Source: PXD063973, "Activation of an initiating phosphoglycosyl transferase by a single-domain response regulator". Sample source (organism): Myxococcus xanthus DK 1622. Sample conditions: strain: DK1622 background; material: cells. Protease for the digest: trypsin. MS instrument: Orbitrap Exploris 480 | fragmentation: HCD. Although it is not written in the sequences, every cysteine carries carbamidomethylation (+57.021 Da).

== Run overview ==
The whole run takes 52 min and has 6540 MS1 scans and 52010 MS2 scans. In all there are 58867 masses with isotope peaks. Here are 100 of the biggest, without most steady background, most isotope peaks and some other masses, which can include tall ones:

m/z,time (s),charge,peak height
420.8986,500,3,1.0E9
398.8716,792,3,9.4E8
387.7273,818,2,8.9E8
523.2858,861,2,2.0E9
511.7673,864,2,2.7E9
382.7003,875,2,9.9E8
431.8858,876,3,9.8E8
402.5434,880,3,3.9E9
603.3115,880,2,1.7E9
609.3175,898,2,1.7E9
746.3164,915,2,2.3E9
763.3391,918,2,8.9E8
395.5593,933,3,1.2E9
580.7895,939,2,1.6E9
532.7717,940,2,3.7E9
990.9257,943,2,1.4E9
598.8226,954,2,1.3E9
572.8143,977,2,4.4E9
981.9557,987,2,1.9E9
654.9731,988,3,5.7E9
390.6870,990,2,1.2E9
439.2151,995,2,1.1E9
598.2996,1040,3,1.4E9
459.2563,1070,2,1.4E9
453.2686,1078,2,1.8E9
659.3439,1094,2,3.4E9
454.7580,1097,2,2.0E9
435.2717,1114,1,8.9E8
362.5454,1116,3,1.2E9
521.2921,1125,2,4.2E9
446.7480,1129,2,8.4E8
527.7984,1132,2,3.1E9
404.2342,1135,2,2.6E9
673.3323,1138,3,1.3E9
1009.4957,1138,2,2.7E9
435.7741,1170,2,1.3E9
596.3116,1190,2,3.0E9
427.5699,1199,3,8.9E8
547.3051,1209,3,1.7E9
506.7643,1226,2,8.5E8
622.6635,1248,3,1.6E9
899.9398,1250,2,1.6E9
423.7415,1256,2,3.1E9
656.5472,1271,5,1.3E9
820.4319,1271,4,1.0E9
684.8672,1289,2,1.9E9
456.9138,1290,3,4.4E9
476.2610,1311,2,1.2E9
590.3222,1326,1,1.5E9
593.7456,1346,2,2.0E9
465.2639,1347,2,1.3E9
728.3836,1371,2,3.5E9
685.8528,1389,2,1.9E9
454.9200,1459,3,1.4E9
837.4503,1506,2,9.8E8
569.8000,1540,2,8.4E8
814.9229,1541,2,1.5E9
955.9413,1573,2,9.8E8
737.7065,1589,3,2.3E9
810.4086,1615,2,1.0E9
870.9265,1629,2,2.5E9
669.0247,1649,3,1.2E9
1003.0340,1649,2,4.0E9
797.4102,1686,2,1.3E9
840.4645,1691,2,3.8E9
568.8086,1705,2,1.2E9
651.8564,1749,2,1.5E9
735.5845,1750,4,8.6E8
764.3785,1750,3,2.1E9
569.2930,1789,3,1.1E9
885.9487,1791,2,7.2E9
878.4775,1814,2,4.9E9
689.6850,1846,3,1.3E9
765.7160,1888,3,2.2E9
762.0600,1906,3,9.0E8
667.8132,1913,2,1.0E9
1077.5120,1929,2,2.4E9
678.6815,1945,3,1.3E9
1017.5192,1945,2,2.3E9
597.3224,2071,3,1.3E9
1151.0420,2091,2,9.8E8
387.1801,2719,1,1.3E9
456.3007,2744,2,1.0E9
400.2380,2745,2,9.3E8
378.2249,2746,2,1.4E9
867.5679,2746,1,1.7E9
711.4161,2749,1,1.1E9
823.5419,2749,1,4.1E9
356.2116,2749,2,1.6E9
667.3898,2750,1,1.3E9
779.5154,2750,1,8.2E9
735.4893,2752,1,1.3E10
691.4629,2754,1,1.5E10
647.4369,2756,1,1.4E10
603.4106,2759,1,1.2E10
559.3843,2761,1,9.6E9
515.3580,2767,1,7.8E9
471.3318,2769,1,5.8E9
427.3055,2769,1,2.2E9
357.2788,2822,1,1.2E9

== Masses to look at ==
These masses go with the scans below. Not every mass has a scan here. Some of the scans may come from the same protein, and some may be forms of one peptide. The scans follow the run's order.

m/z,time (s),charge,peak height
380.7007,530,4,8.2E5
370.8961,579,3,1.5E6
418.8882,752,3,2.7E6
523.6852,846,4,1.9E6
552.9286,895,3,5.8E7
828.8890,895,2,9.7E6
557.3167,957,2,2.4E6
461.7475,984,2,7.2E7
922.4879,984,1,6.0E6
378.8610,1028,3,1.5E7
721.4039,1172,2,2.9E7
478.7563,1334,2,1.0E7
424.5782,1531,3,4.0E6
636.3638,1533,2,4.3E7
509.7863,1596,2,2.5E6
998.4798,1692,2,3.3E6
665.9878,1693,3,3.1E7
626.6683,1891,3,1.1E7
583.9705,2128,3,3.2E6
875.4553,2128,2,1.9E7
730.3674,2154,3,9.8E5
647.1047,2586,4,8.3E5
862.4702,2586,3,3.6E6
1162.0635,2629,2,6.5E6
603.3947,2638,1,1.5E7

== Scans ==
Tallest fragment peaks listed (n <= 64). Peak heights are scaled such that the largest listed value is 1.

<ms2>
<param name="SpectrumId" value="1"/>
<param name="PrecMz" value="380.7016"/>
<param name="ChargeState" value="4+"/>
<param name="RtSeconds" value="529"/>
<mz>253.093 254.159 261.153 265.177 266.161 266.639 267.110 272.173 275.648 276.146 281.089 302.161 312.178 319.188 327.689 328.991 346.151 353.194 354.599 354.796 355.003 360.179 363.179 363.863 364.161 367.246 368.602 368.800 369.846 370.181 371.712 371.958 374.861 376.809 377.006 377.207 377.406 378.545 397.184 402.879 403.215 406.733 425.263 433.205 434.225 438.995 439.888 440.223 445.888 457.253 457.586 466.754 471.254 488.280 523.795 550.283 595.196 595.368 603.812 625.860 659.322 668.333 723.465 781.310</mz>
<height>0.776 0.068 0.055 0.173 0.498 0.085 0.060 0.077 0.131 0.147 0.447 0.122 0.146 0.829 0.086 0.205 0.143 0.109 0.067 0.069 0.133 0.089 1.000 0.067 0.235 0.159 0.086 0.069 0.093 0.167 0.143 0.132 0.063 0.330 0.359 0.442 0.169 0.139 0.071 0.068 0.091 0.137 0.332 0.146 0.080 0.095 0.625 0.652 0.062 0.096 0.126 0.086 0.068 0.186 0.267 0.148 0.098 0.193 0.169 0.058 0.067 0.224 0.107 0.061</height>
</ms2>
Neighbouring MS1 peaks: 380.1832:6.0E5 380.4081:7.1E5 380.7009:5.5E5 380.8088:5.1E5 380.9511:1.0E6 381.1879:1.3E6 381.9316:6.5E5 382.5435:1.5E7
Peptide: AIECAHDKGIIHR (confidence 0.90)
Protein: Serine/threonine protein kinase (MXAN_3955, Q1D5D8)
Fragment matches: y2+ (312.178) | y3+ (425.263) | y5+ (595.368) | y6+ (723.465) | y8++ (488.280) | y9++ (523.795) | y10++ (603.812) | y10+++ (402.879) | y11++ (668.333) | y11+++ (445.888) | y11-H2O++ (659.322) | y10+++ 13C (403.215)

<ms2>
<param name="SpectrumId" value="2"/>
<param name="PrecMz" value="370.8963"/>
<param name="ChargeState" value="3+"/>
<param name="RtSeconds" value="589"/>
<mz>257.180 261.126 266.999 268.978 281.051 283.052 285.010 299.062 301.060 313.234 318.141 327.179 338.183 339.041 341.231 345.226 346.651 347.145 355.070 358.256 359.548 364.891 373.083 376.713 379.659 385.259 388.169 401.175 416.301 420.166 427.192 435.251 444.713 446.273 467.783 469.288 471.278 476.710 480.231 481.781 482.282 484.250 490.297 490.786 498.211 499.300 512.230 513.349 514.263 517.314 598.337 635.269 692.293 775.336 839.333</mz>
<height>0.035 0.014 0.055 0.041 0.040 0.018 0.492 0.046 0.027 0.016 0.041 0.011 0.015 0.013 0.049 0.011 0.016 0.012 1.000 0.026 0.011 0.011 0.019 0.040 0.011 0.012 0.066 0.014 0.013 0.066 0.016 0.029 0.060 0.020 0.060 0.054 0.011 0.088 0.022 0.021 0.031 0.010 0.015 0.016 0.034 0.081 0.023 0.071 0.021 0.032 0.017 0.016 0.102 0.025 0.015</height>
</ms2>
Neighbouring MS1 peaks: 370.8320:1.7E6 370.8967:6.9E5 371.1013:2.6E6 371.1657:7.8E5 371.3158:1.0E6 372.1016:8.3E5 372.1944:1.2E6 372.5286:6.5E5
Peptide: RALQEPLRK (confidence 0.90)
Protein: Chaperonin GroEL 1 (groEL1, Q1D3Y5)
Fragment matches: y3+ (416.301) | y4+ (513.349) | y4++ (257.180) | b3+ (341.231) | b4+ (469.288) | b5+ (598.337) | a3+ (313.234) | prec-H2O+++ (364.891)

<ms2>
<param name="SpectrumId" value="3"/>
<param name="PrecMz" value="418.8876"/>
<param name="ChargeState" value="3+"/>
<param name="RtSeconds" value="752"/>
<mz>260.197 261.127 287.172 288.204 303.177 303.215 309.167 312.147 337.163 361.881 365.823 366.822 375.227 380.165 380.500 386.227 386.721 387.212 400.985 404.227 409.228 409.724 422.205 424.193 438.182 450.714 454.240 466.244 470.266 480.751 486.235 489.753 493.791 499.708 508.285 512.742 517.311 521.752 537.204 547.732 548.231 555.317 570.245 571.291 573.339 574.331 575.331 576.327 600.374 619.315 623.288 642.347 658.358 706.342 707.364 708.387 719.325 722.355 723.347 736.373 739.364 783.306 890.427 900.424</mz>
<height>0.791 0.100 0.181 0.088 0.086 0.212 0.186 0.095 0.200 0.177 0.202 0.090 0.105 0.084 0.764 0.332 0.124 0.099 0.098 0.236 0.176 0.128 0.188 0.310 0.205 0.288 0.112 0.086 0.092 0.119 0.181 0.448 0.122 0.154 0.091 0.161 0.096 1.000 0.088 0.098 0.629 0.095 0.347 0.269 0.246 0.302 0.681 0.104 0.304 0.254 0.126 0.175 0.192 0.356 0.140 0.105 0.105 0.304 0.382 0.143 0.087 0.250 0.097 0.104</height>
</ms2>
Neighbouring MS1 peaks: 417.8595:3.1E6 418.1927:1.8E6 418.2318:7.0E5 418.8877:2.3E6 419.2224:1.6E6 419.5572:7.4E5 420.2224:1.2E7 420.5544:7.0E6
Peptide: LVAAGHSPM[Oxidation]DLK (confidence 0.99)
Protein: Chaperonin GroEL 1 (groEL1, Q1D3Y5)
Fragment matches: y2+ (260.197) | y3+ (375.227) | y5+ (619.315) | y6+ (706.342) | y7++ (422.205) | y8+ (900.424) | y8++ (450.714) | y9++ (486.235) | y10++ (521.752) | y11++ (571.291) | y5-CH4SO+ (555.317) | y6-CH4SO+ (642.347) | y10-CH4SO++ (489.753) | y10-H2O++ (512.742) | int(AAGH) (337.163)

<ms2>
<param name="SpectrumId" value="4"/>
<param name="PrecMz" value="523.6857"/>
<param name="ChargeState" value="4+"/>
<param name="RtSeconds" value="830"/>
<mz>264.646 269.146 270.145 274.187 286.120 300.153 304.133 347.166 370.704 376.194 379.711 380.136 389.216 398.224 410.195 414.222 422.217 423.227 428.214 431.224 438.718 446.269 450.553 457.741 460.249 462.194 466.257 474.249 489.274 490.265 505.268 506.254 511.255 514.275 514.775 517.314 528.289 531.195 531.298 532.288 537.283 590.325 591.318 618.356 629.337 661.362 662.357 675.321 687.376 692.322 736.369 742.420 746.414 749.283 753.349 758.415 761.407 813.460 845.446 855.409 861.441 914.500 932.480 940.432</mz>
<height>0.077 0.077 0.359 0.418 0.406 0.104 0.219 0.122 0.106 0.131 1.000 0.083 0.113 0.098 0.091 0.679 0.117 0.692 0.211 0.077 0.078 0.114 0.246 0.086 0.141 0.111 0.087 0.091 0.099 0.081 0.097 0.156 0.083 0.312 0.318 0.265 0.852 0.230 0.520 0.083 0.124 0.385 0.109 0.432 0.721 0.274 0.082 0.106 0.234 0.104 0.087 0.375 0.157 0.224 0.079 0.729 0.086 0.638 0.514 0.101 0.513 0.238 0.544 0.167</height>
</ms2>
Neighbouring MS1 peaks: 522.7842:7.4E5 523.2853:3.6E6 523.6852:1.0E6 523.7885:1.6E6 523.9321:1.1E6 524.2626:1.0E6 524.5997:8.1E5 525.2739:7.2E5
Peptide: no reliable match
Part of the spectrum fits: MTALTPQQR, charge 2, m/z 523.28; its peaks: b3+ (304.133) | y4+ (528.289) | y5+ (629.337) | y6+ (742.420) | y7+ (813.460) | y8+ (914.500)

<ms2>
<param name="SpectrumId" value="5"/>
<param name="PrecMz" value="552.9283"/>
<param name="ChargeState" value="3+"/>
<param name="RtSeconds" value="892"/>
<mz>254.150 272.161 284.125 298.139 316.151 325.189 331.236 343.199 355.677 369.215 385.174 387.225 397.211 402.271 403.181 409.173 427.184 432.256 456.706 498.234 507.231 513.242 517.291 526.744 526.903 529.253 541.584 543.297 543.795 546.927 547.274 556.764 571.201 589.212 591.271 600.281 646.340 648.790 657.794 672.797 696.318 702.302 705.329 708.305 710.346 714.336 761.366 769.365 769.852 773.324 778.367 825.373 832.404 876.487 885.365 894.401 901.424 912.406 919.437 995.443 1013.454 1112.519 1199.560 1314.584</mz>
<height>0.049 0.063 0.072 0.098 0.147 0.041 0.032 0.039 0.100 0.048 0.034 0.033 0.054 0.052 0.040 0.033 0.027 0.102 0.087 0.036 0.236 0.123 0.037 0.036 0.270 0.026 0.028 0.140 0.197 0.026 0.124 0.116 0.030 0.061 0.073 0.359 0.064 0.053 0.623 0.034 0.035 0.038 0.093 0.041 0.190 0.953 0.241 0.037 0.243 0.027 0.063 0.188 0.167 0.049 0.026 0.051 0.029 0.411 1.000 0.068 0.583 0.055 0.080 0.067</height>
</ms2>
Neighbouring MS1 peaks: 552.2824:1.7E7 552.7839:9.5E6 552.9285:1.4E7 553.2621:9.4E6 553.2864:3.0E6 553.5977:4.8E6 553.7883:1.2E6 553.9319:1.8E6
Peptide: TQIDSVTSDYDREK (confidence 0.99)
Protein: Chaperonin GroEL 1 (groEL1, Q1D3Y5)
Fragment matches: y3+ (432.256) | y5+ (710.346) | y5++ (355.677) | y6+ (825.373) | y7+ (912.406) | y7++ (456.706) | y8+ (1013.454) | y8++ (507.231) | y9+ (1112.519) | y9++ (556.764) | y10+ (1199.560) | y10++ (600.281) | y11+ (1314.584) | y11++ (657.794) | y12++ (714.336) | y13++ (778.367) | b3+ (343.199) | b8+ (832.404) | y7-H2O+ (894.401) | y8-H2O+ (995.443) | y10-H2O++ (591.271) | y11-H2O++ (648.790) | y12-H2O++ (705.329) | y13-H2O++ (769.365) | y13-NH3++ (769.852) | b3-H2O+ (325.189) | prec-H2O+++ (546.927) | int(IDS-H2O) (298.139) | int(IDS) (316.151) | int(DSVT) (403.181)
Likely co-fragmented peptide: AISADEDAIAK, charge 2, m/z 552.28; its peaks: b3+ (272.161) | y3+ (331.236) | y4+ (402.271) | y6+ (646.340) | y7+ (761.366) | y9+ (919.437)

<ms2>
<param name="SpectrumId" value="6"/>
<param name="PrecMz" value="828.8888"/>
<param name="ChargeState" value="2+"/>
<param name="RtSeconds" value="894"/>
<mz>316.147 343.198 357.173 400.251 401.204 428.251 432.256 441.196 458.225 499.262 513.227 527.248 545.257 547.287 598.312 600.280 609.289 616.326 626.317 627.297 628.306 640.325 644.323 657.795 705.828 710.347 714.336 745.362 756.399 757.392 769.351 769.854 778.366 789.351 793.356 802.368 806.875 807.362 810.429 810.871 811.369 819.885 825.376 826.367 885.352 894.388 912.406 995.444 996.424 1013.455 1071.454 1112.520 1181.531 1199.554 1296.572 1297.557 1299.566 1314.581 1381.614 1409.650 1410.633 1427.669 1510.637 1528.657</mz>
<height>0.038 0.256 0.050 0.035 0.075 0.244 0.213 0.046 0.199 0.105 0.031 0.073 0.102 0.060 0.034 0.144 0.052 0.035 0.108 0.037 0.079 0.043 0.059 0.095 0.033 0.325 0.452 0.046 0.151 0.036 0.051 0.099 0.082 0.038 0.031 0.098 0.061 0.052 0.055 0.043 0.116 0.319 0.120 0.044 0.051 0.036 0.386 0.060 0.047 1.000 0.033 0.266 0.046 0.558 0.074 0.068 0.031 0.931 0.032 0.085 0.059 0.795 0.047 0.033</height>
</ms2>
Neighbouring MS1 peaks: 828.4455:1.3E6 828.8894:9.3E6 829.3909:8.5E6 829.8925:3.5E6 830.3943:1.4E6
The same neutral mass as scan 5, in a different charge state and at about the same time. Recurring here: scan 5's y8+, y9+, y10+, y10++, y11+, y11++, y12++ and y13++.
Peptide: TQIDSVTSDYDREK (confidence 0.99)
Protein: Chaperonin GroEL 1 (groEL1, Q1D3Y5)
Fragment matches: y3+ (432.256) | y4+ (547.287) | y5+ (710.347) | y6+ (825.376) | y7+ (912.406) | y8+ (1013.455) | y9+ (1112.520) | y10+ (1199.554) | y10++ (600.280) | y11+ (1314.581) | y11++ (657.795) | y12+ (1427.669) | y12++ (714.336) | y13++ (778.366) | b3+ (343.198) | b4+ (458.225) | b5+ (545.257) | b6+ (644.323) | b12+ (1381.614) | y6-H2O+ (807.362) | y7-H2O+ (894.388) | y8-H2O+ (995.444) | y8-NH3+ (996.424) | y11-H2O+ (1296.572) | y11-NH3+ (1297.557) | y12-H2O+ (1409.650) | y12-NH3+ (1410.633) | y12-NH3++ (705.828) | y13-NH3++ (769.854) | b4-NH3+ (441.196) | b5-H2O+ (527.248) | b6-H2O+ (626.317) | b6-NH3+ (627.297) | a6+ (616.326) | prec-H2O++ (819.885)

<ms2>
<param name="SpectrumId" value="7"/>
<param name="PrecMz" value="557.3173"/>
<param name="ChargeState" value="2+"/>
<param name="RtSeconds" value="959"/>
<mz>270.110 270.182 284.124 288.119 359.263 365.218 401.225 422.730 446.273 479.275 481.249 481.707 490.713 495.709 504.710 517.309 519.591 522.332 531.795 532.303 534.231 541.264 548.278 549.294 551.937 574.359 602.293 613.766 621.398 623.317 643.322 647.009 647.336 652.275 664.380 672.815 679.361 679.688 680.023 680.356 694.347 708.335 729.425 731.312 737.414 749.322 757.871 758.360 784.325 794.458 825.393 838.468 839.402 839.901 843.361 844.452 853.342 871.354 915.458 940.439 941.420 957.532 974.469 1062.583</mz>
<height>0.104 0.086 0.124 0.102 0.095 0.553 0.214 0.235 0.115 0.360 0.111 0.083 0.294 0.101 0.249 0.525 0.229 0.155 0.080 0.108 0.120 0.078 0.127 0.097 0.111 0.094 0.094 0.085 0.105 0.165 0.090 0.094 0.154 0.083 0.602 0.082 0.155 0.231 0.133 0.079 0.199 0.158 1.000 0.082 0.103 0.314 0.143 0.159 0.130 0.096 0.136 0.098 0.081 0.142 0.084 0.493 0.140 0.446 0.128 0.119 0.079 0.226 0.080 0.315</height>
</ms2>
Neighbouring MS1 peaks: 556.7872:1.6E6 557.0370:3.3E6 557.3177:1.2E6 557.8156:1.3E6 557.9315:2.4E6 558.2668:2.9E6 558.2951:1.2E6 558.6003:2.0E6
Peptide: GVIDPTKVER (confidence 0.35)
Protein: Chaperonin GroEL 1 (groEL1, Q1D3Y5), if the peptide is right
Fragment matches: y6+ (729.425) | y6++ (365.218) | y7+ (844.452) | y7++ (422.730) | y8+ (957.532) | y8++ (479.275) | b3+ (270.182)

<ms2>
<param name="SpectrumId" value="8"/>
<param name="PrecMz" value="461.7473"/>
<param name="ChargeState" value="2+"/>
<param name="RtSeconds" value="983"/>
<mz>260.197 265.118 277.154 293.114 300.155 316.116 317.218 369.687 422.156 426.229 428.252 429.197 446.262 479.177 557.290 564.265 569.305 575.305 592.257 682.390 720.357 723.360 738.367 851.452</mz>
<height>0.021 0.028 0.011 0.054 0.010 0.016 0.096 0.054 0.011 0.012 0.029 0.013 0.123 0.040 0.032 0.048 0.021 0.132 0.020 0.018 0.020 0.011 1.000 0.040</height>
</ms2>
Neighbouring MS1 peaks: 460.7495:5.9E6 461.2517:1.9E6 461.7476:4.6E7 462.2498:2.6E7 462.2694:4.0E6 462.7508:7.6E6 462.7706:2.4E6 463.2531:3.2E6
Peptide: AIYEEGLK (confidence 0.99)
Protein: Chaperonin GroEL 1 (groEL1, Q1D3Y5)
Fragment matches: y2+ (260.197) | y3+ (317.218) | y4+ (446.262) | y5+ (575.305) | y6+ (738.367) | y6++ (369.687) | y7+ (851.452) | y7++ (426.229) | y4-H2O+ (428.252) | y5-H2O+ (557.290) | y6-H2O+ (720.357) | int(YE-CO) (265.118) | int(IY) (277.154) | int(YE) (293.114) | int(EGL) (300.155) | int(EEG) (316.116) | int(YEE) (422.156) | int(EEGL) (429.197) | int(YEEG) (479.177)

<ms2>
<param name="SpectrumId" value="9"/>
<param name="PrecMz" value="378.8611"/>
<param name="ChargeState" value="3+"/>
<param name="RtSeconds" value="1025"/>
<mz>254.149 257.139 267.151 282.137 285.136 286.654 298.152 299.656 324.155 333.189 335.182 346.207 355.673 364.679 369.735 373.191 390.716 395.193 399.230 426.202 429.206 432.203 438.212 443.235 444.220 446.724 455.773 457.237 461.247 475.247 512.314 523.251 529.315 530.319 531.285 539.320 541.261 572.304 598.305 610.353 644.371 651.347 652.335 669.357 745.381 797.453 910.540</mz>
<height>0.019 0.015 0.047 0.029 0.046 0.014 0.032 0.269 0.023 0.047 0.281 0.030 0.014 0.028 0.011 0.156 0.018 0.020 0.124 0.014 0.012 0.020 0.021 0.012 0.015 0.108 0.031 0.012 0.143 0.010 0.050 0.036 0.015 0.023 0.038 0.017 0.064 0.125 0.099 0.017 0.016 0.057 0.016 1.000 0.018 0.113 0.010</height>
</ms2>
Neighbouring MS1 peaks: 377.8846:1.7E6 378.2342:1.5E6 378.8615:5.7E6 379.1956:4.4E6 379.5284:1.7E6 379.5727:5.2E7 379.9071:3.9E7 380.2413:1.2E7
Peptide: EIFFHQSAR (confidence 0.99)
Protein: Chaperonin GroEL 1 (groEL1, Q1D3Y5)
Fragment matches: y3+ (333.189) | y4+ (461.247) | y5+ (598.305) | y5++ (299.656) | y6+ (745.381) | y6++ (373.191) | y7++ (446.724) | y7+++ (298.152) | y4-H2O+ (443.235) | y4-NH3+ (444.220) | y6-NH3++ (364.679) | y7-NH3++ (438.212) | int(FFH) (432.203)
Likely co-fragmented peptide: LIIKPPEAQK, charge 3, m/z 379.57; its peaks: y3+ (346.207) | y5+ (572.304) | y6+ (669.357) | y7+ (797.453) | y8+ (910.540)

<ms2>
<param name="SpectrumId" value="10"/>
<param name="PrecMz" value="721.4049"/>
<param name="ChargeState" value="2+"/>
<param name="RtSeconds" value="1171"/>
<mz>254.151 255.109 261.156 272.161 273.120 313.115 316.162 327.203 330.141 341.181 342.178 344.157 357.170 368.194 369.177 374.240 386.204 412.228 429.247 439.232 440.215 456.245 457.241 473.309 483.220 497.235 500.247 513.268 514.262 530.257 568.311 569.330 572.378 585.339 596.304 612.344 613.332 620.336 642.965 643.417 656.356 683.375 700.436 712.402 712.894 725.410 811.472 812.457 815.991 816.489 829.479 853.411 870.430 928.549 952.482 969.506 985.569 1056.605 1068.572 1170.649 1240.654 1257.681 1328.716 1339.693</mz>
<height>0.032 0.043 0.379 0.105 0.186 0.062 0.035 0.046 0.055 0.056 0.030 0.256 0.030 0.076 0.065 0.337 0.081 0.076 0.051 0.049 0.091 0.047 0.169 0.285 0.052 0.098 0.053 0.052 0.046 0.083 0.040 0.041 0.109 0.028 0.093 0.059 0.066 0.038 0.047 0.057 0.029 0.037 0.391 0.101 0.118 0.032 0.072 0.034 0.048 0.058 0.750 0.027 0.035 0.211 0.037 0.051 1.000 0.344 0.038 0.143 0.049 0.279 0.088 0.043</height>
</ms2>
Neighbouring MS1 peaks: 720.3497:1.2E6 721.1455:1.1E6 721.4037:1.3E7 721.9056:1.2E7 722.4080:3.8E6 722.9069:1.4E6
Peptide: IASNAGVEGAVVINK (confidence 0.99)
Protein: Chaperonin GroEL 1 (groEL1, Q1D3Y5)
Fragment matches: y2+ (261.156) | y3+ (374.240) | y4+ (473.309) | y5+ (572.378) | y6+ (643.417) | y7+ (700.436) | y8+ (829.479) | y9+ (928.549) | y10+ (985.569) | y11+ (1056.605) | y12+ (1170.649) | y13+ (1257.681) | y14+ (1328.716) | b3+ (272.161) | b4+ (386.204) | b5+ (457.241) | b6+ (514.262) | b7+ (613.332) | b10+ (870.430) | b11+ (969.506) | b12+ (1068.572) | y8-H2O+ (811.472) | y8-NH3+ (812.457) | y13-NH3+ (1240.654) | y13-H2O++ (620.336) | y14-NH3++ (656.356) | b3-H2O+ (254.151) | b4-H2O+ (368.194) | b4-NH3+ (369.177) | b5-H2O+ (439.232) | b5-NH3+ (440.215) | b6-NH3+ (497.235) | b7-NH3+ (596.304) | b10-NH3+ (853.411) | b11-NH3+ (952.482) | a5+ (429.247) | a7+ (585.339) | prec-H2O++ (712.402) | prec-NH3++ (712.894) | int(ASN-H2O) (255.109) | int(ASN) (273.120) | int(VIN) (327.203) | int(SNAG) (330.141) | int(NAGV) (342.178) | int(ASNA) (344.157)

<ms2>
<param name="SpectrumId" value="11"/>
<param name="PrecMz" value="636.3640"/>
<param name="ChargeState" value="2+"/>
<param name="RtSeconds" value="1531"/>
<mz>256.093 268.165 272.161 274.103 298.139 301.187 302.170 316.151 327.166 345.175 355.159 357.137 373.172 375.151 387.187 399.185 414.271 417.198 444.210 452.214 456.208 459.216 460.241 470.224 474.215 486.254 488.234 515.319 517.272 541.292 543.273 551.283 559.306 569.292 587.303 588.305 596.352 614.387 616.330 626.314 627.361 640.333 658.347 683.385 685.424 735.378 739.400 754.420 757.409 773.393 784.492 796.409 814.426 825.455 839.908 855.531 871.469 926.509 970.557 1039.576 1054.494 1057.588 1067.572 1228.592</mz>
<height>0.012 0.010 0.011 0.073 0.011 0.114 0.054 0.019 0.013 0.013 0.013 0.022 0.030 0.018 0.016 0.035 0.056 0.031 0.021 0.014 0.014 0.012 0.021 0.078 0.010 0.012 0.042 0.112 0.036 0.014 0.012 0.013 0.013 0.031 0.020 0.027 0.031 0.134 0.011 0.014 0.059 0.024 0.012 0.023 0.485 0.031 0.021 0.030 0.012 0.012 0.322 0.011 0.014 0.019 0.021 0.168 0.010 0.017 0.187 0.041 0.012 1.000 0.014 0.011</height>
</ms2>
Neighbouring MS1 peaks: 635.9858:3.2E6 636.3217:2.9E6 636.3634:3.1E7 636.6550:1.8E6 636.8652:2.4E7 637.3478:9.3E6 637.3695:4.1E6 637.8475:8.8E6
Peptide: TLSDAVAVTLGPK (confidence 0.99)
Protein: Chaperonin GroEL 1 (groEL1, Q1D3Y5)
Fragment matches: y3+ (301.187) | y4+ (414.271) | y5+ (515.319) | y6+ (614.387) | y7+ (685.424) | y8+ (784.492) | y9+ (855.531) | y10+ (970.557) | y11+ (1057.588) | b3+ (302.170) | b4+ (417.198) | b5+ (488.234) | b6+ (587.303) | b7+ (658.347) | b8+ (757.409) | y11-H2O+ (1039.576) | b4-H2O+ (399.185) | b5-H2O+ (470.224) | b6-H2O+ (569.292) | b7-H2O+ (640.333) | b8-H2O+ (739.400) | a5+ (460.241) | a6+ (559.306) | prec-H2O++ (627.361) | int(SDA-H2O) (256.093) | int(LGP) (268.165) | int(AVT) (272.161) | int(SDA) (274.103) | int(LSD-H2O) (298.139) | int(LSD) (316.151) | int(SDAV) (373.172) | int(LSDA) (387.187)
Likely co-fragmented peptide: LSFTAASPLPGGR, charge 2, m/z 637.35; its peaks: y6+ (596.352) | y7+ (683.385) | y8+ (754.420) | y9+ (825.455) | y10+ (926.509)

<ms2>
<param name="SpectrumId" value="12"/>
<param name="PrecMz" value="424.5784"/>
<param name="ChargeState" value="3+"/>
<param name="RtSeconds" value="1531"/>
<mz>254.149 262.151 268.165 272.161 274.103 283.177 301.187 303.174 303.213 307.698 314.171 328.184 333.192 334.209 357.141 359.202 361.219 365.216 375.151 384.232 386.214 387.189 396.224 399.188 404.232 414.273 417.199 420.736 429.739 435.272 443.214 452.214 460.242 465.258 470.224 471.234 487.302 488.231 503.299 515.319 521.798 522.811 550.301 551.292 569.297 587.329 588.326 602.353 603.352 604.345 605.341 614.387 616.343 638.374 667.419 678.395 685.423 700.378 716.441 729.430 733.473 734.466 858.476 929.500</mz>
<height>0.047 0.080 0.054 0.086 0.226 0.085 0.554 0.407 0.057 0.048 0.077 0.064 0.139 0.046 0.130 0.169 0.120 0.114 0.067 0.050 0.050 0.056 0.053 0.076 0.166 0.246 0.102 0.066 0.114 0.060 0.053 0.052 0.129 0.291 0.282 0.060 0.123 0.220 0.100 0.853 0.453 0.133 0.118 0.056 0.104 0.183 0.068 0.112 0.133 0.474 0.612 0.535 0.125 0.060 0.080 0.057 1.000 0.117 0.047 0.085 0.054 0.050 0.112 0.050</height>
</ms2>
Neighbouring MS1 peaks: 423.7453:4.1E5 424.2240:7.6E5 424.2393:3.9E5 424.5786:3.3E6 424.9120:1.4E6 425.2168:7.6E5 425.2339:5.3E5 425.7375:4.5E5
The same neutral mass as scan 11, in a different charge state and at about the same time. Shared peaks include that scan's b4+, b5+, y3+, y4+, y5+, y6+ and y7+.
Peptide: TLSDAVAVTLGPK (confidence 0.99)
Protein: Chaperonin GroEL 1 (groEL1, Q1D3Y5)
Fragment matches: y3+ (301.187) | y4+ (414.273) | y5+ (515.319) | y6+ (614.387) | y6++ (307.698) | y7+ (685.423) | b4+ (417.199) | b5+ (488.231) | y3-H2O+ (283.177) | y7-H2O+ (667.419) | y7-H2O++ (334.209) | y8-NH3++ (384.232) | b4-H2O+ (399.188) | b5-H2O+ (470.224) | b6-H2O+ (569.297) | a5+ (460.242) | int(AVT-H2O) (254.149) | int(LGP) (268.165) | int(AVT) (272.161) | int(SDA) (274.103) | int(LSDA) (387.189)

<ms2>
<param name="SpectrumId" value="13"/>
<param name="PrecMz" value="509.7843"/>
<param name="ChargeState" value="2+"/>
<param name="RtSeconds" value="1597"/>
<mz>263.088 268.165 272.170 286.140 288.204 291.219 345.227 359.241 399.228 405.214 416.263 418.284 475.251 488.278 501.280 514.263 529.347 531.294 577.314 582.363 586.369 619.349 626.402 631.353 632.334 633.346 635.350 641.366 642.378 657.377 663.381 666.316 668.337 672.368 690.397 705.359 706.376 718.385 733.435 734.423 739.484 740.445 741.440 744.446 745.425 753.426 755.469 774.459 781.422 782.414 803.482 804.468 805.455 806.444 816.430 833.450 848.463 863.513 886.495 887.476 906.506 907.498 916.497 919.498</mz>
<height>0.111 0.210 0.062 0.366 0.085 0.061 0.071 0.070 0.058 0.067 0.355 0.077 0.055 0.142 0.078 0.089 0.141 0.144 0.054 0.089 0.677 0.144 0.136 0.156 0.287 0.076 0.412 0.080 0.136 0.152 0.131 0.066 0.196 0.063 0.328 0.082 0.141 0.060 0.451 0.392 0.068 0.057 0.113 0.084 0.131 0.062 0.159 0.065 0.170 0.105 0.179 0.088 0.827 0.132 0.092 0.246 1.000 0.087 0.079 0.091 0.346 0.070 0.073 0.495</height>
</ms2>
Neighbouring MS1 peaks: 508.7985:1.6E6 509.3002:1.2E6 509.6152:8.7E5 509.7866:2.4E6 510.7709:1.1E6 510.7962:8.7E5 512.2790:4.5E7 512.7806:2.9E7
Peptide: VADFGLAGIR (confidence 0.90)
Protein: Serine/threonine protein kinase (MXAN_3955, Q1D5D8)
Fragment matches: y2+ (288.204) | y3+ (345.227) | y4+ (416.263) | y5+ (529.347) | y6+ (586.369) | y7+ (733.435) | y8+ (848.463) | y9+ (919.498) | b3+ (286.140) | prec-NH3++ (501.280)
Likely co-fragmented peptide: ITAVFEAIR, charge 2, m/z 510.30; its peaks: y3+ (359.241) | y5+ (635.350) | y6+ (734.423) | y7+ (805.455) | y8+ (906.506)

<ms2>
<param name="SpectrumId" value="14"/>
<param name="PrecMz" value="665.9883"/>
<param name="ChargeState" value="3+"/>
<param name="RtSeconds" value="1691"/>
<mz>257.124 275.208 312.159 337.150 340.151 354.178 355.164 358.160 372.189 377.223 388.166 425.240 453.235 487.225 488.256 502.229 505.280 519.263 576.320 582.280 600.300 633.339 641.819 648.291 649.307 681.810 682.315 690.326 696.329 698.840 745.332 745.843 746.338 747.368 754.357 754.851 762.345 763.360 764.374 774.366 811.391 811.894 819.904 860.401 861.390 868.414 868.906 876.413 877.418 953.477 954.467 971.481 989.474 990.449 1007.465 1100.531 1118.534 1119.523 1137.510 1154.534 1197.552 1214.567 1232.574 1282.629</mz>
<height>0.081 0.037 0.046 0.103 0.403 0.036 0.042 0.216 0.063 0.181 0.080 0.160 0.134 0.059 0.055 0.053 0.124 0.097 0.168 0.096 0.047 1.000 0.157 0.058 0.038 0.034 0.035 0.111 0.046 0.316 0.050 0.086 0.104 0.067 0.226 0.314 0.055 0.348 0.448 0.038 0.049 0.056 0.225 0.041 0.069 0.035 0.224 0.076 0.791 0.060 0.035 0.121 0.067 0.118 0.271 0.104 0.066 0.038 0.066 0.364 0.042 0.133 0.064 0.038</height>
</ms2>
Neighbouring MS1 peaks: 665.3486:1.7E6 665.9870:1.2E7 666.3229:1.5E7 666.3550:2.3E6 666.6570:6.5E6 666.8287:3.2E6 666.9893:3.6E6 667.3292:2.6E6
Peptide: EIDLENKFENMGAQMVK (confidence 0.99)
Protein: Chaperonin GroEL 1 (groEL1, Q1D3Y5)
Fragment matches: y3+ (377.223) | y4+ (505.280) | y5+ (576.320) | y6+ (633.339) | y7+ (764.374) | y9+ (1007.465) | y10+ (1154.534) | y11+ (1282.629) | y11++ (641.819) | y12++ (698.840) | y13++ (763.360) | y14++ (819.904) | y15++ (877.418) | b3+ (358.160) | b9+ (1118.534) | b10+ (1232.574) | b11++ (682.315) | b13++ (746.338) | y4-NH3+ (488.256) | y8-NH3+ (861.390) | y9-NH3+ (990.449) | y10-NH3+ (1137.510) | y12-NH3++ (690.326) | y13-H2O++ (754.357) | y13-NH3++ (754.851) | y14-NH3++ (811.391) | y15-H2O++ (868.414) | y15-NH3++ (868.906) | b3-H2O+ (340.151) | b4-H2O+ (453.235) | b5-H2O+ (582.280) | b8-H2O+ (971.481) | b9-H2O+ (1100.531) | b10-H2O+ (1214.567) | int(GAQ) (257.124) | int(ENK-H2O) (354.178) | int(ENK) (372.189) | int(MGAQ) (388.166) | y14-NH3++ 13C (811.894)

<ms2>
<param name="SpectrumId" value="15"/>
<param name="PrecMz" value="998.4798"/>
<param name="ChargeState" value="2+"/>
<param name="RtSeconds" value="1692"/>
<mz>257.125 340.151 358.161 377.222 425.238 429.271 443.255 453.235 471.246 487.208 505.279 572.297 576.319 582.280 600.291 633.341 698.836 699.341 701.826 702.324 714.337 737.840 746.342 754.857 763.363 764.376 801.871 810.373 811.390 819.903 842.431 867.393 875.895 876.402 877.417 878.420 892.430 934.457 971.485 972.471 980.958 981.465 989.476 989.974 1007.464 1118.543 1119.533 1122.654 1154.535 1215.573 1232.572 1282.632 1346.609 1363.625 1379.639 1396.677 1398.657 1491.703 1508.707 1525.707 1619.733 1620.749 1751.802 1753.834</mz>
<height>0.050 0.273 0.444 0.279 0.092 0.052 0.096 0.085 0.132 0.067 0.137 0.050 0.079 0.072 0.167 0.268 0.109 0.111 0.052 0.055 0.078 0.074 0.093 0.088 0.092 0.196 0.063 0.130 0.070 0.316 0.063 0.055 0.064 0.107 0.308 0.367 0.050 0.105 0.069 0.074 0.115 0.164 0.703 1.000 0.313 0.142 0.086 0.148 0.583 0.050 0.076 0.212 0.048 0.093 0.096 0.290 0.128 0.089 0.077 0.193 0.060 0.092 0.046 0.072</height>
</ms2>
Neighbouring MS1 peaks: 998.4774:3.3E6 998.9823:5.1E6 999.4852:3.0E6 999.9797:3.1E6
Same neutral mass as scan 14, in a different charge state and at about the same time. Recurring here: that scan's y7+, y9+, y10+, y11+, y12++, y13++, y14++ and y15++.
Peptide: EIDLENKFENMGAQMVK (confidence 0.99)
Protein: Chaperonin GroEL 1 (groEL1, Q1D3Y5)
Fragment matches: y3+ (377.222) | y4+ (505.279) | y5+ (576.319) | y6+ (633.341) | y7+ (764.376) | y8+ (878.420) | y9+ (1007.464) | y10+ (1154.535) | y11+ (1282.632) | y12+ (1396.677) | y12++ (698.836) | y13+ (1525.707) | y13++ (763.363) | y14++ (819.903) | y15+ (1753.834) | y15++ (877.417) | b3+ (358.161) | b4+ (471.246) | b5+ (600.291) | b6+ (714.337) | b7+ (842.431) | b9+ (1118.543) | b10+ (1232.572) | b11+ (1363.625) | b13+ (1491.703) | b13++ (746.342) | b14+ (1619.733) | b14++ (810.373) | b15++ (875.895) | y12-NH3+ (1379.639) | y13-NH3+ (1508.707) | y13-NH3++ (754.857) | y14-NH3++ (811.390) | b3-H2O+ (340.151) | b4-H2O+ (453.235) | b5-H2O+ (582.280) | b8-H2O+ (971.485) | b8-NH3+ (972.471) | b10-NH3+ (1215.573) | b11-NH3+ (1346.609) | b12-H2O++ (701.826) | b12-NH3++ (702.324) | b13-NH3++ (737.840) | b14-NH3++ (801.871) | b15-NH3++ (867.393) | a5+ (572.297) | prec-NH3++ (989.974) | int(GAQ) (257.125) | y12++ 13C (699.341) | b15++ 13C (876.402) | b14+ 13C (1620.749)

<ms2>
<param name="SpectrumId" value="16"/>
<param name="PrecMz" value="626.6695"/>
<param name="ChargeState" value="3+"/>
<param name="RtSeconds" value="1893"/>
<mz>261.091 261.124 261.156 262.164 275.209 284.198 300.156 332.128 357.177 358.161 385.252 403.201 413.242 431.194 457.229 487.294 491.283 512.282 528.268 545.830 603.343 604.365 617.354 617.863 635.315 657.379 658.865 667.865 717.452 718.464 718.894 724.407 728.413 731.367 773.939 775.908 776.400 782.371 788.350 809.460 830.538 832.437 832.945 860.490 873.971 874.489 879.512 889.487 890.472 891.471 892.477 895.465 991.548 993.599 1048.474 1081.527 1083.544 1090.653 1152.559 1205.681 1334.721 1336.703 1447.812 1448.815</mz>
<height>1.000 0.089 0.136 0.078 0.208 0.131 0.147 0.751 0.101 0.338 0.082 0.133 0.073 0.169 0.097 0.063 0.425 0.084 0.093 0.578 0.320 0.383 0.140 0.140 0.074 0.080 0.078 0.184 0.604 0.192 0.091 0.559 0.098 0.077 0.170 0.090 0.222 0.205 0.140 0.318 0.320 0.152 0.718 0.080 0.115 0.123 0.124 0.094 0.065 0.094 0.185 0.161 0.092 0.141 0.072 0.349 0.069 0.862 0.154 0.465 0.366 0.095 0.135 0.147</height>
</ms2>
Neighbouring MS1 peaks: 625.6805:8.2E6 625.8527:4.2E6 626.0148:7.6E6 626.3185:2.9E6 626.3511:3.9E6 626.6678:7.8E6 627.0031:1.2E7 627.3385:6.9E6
Peptide: MEAVLEDPYILISEKK (confidence 0.99)
Protein: Chaperonin GroEL 1 (groEL1, Q1D3Y5)
Fragment matches: y2+ (275.209) | y4+ (491.283) | y5+ (604.365) | y6+ (717.452) | y7+ (830.538) | y8+ (993.599) | y9+ (1090.653) | y9++ (545.830) | y10+ (1205.681) | y10++ (603.343) | y11+ (1334.721) | y11++ (667.865) | y12+ (1447.812) | y12++ (724.407) | y13++ (773.939) | y14++ (809.460) | b2+ (261.091) | b3+ (332.128) | b4+ (431.194) | b7+ (788.350) | b9+ (1048.474) | y11-H2O++ (658.865) | a4+ (403.201) | int(PY) (261.124) | int(AVL) (284.198) | int(EAV) (300.156) | int(LED) (358.161) | int(EAVL) (413.242) | int(VLED) (457.229) | int(PYIL) (487.294) | y12+ 13C (1448.815)

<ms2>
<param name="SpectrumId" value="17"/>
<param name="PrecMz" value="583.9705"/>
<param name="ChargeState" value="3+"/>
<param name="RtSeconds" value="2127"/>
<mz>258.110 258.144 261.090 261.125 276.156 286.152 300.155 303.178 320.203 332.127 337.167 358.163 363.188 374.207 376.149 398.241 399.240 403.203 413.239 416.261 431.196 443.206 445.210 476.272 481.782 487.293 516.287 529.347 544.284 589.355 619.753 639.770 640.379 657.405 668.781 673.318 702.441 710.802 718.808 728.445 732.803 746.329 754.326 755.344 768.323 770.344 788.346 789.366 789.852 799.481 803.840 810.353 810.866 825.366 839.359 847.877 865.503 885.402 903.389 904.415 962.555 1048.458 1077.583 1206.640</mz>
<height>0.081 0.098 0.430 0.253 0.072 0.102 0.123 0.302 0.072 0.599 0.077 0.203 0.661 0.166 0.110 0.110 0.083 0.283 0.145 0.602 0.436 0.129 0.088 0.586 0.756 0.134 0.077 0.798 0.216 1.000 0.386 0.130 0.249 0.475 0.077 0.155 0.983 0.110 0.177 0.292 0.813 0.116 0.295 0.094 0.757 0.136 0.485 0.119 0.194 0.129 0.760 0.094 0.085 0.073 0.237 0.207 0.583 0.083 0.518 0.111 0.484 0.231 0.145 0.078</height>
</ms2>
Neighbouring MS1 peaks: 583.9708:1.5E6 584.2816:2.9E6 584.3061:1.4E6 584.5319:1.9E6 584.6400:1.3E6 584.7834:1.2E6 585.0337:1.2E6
Compared with scan 16, the neutral mass is about 128.10 Da lighter. Recurring here: that scan's b2+, b3+, b4+, b7+ and b9+. Moved by the same mass: that scan's y4+ to 363.188 (y3+ here), y5+ to 476.272 (y4+ here), y6+ to 589.355 (y5+ here), y7+ to 702.441 (y6+ here), y8+ to 865.503 (y7+ here).
Peptide: MEAVLEDPYILISEK (confidence 0.99)
Protein: Chaperonin GroEL 1 (groEL1, Q1D3Y5)
Fragment matches: y2+ (276.156) | y3+ (363.188) | y4+ (476.272) | y5+ (589.355) | y6+ (702.441) | y7+ (865.503) | y8+ (962.555) | y8++ (481.782) | y9+ (1077.583) | b2+ (261.090) | b3+ (332.127) | b4+ (431.196) | b5+ (544.284) | b6+ (673.318) | b7+ (788.346) | b8+ (885.402) | b9+ (1048.458) | y2-H2O+ (258.144) | b7-H2O+ (770.344) | a4+ (403.203) | a5+ (516.287) | int(PY) (261.125) | int(EAV) (300.155) | int(LED) (358.163) | int(PYI) (374.207) | int(DPY) (376.149) | int(EAVL) (413.239) | int(PYIL) (487.293)

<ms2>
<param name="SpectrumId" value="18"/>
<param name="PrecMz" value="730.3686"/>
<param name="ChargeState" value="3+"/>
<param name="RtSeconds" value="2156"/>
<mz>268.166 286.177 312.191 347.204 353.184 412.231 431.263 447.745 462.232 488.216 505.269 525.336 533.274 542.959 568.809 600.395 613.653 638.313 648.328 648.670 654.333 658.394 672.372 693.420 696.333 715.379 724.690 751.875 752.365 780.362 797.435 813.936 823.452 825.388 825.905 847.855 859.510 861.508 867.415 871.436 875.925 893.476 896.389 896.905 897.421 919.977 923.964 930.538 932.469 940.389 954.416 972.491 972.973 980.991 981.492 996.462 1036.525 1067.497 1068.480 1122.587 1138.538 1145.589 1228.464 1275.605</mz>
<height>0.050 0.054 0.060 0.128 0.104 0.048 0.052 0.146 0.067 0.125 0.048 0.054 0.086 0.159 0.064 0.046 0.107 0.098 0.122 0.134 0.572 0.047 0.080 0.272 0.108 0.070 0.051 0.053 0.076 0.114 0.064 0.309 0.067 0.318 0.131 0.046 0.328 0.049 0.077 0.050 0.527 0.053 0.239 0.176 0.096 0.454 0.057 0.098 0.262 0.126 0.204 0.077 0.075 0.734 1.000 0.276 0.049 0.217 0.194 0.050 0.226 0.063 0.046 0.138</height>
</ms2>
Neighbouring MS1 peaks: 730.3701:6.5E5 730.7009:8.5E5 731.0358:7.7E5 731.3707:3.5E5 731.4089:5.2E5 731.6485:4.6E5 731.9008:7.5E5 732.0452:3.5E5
Peptide: VEPLTFNLHALEEYADATR (confidence 0.99)
Protein: Conserved domain protein (MXAN_5334, Q1D1I9)
Fragment matches: y3+ (347.204) | y4+ (462.232) | y5+ (533.274) | y6+ (696.333) | y7+ (825.388) | y8+ (954.416) | y9+ (1067.497) | y10+ (1138.538) | y11+ (1275.605) | y11++ (638.313) | y13++ (751.875) | y15++ (875.925) | y16++ (932.469) | y17++ (980.991) | y17+++ (654.333) | b10+ (1122.587) | y15-NH3++ (867.415) | y16-NH3++ (923.964) | y17-NH3++ (972.491) | y18-H2O++ (1036.525) | prec-NH3+++ (724.690) | int(PLT) (312.191) | y17++ 13C (981.492)

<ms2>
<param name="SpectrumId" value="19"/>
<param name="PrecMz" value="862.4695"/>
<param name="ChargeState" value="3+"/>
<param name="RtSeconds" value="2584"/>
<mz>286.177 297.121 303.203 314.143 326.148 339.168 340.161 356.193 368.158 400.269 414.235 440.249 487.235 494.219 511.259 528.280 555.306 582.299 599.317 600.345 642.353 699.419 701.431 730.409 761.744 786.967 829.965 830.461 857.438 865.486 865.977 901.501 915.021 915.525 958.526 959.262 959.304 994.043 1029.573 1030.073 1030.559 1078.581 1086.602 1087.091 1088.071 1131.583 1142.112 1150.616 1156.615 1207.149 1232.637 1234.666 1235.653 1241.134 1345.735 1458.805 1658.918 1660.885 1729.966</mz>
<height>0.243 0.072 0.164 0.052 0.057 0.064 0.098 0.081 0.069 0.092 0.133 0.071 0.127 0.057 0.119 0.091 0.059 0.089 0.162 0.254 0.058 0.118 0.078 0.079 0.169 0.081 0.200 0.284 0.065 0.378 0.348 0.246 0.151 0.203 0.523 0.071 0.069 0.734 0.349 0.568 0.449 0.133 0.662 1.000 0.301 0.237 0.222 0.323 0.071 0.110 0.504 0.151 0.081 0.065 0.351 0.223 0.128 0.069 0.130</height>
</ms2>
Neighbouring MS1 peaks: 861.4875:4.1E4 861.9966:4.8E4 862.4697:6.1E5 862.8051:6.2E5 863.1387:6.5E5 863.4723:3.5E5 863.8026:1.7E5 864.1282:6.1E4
Peptide: TALQNAASVASLLLTTEAMVAERPK (confidence 0.99)
Protein: Chaperonin GroEL 1 (groEL1, Q1D3Y5)
Fragment matches: y3+ (400.269) | y5+ (600.345) | y6+ (699.419) | y7+ (830.461) | y8+ (901.501) | y10+ (1131.583) | y11+ (1232.637) | y12+ (1345.735) | y13+ (1458.805) | y15+ (1658.918) | y15++ (829.965) | y16+ (1729.966) | y16++ (865.486) | y17++ (915.021) | y18++ (958.526) | y19++ (994.043) | y20++ (1029.573) | y21++ (1086.602) | y22++ (1150.616) | y23++ (1207.149) | b3+ (286.177) | b4+ (414.235) | b5+ (528.280) | b6+ (599.317) | y22-NH3++ (1142.112) | b5-NH3+ (511.259) | b6-NH3+ (582.299) | int(LQN) (356.193) | y17++ 13C (915.525) | y20++ 13C (1030.073)

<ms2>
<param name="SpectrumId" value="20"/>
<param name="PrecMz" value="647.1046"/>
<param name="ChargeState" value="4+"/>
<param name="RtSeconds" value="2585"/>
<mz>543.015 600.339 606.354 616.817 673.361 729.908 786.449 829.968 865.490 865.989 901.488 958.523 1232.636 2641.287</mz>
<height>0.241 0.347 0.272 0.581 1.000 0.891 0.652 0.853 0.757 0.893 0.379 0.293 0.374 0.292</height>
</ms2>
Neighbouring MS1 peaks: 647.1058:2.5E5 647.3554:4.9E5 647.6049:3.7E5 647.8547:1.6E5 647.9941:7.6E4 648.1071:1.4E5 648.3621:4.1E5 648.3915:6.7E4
The same neutral mass as scan 19, in a different charge state and at about the same time. Recurring here: scan 19's y5+, y8+, y11+, y15++, y16++ and y18++.
Peptide: TALQNAASVASLLLTTEAMVAERPK (confidence 0.90)
Protein: Chaperonin GroEL 1 (groEL1, Q1D3Y5)
Fragment matches: y5+ (600.339) | y8+ (901.488) | y11+ (1232.636) | y11++ (616.817) | y12++ (673.361) | y13++ (729.908) | y14++ (786.449) | y15++ (829.968) | y16++ (865.490) | y18++ (958.523) | y16++ 13C (865.989)

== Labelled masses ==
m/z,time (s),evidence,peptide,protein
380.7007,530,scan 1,AIECAHDKGIIHR,Serine/threonine protein kinase (Q1D5D8)
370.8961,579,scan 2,RALQEPLRK,groEL1
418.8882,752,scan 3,LVAAGHSPM[Oxidation]DLK,groEL1
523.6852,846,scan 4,unknown,-
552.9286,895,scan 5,TQIDSVTSDYDREK,groEL1
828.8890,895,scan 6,TQIDSVTSDYDREK,groEL1
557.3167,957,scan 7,GVIDPTKVER (only a guess),"groEL1, if the peptide is right"
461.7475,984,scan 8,AIYEEGLK,groEL1
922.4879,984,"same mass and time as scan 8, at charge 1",AIYEEGLK,groEL1
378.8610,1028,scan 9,EIFFHQSAR,groEL1
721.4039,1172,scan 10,IASNAGVEGAVVINK,groEL1
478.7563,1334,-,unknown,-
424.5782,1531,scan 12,TLSDAVAVTLGPK,groEL1
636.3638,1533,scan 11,TLSDAVAVTLGPK,groEL1
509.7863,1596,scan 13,VADFGLAGIR,Serine/threonine protein kinase (Q1D5D8)
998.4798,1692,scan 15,EIDLENKFENMGAQMVK,groEL1
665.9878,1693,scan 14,EIDLENKFENMGAQMVK,groEL1
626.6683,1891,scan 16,MEAVLEDPYILISEKK,groEL1
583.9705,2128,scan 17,MEAVLEDPYILISEK,groEL1
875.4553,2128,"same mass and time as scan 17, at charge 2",MEAVLEDPYILISEK,groEL1
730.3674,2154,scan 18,VEPLTFNLHALEEYADATR,Conserved domain protein (Q1D1I9)
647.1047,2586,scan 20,TALQNAASVASLLLTTEAMVAERPK,groEL1
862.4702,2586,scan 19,TALQNAASVASLLLTTEAMVAERPK,groEL1
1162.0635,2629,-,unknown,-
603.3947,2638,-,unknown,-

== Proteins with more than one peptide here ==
- Scans 1 and 13: 2 peptides of Serine/threonine protein kinase (MXAN_3955, Q1D5D8). These scans cover residues 256-268 and 285-294 of its 727 residues.
- Scans 2, 3, 5, 6, 8, 9, 10, 11, 12, 14, 15, 16, 17, 19 and 20: 11 peptides of Chaperonin GroEL 1 (groEL1, Q1D3Y5). These scans cover residues 5-13, 22-34, 59-75, 98-117, 211-226, 351-364, 444-467 and 501-525 of its 547 residues. Scan 7 may belong here too.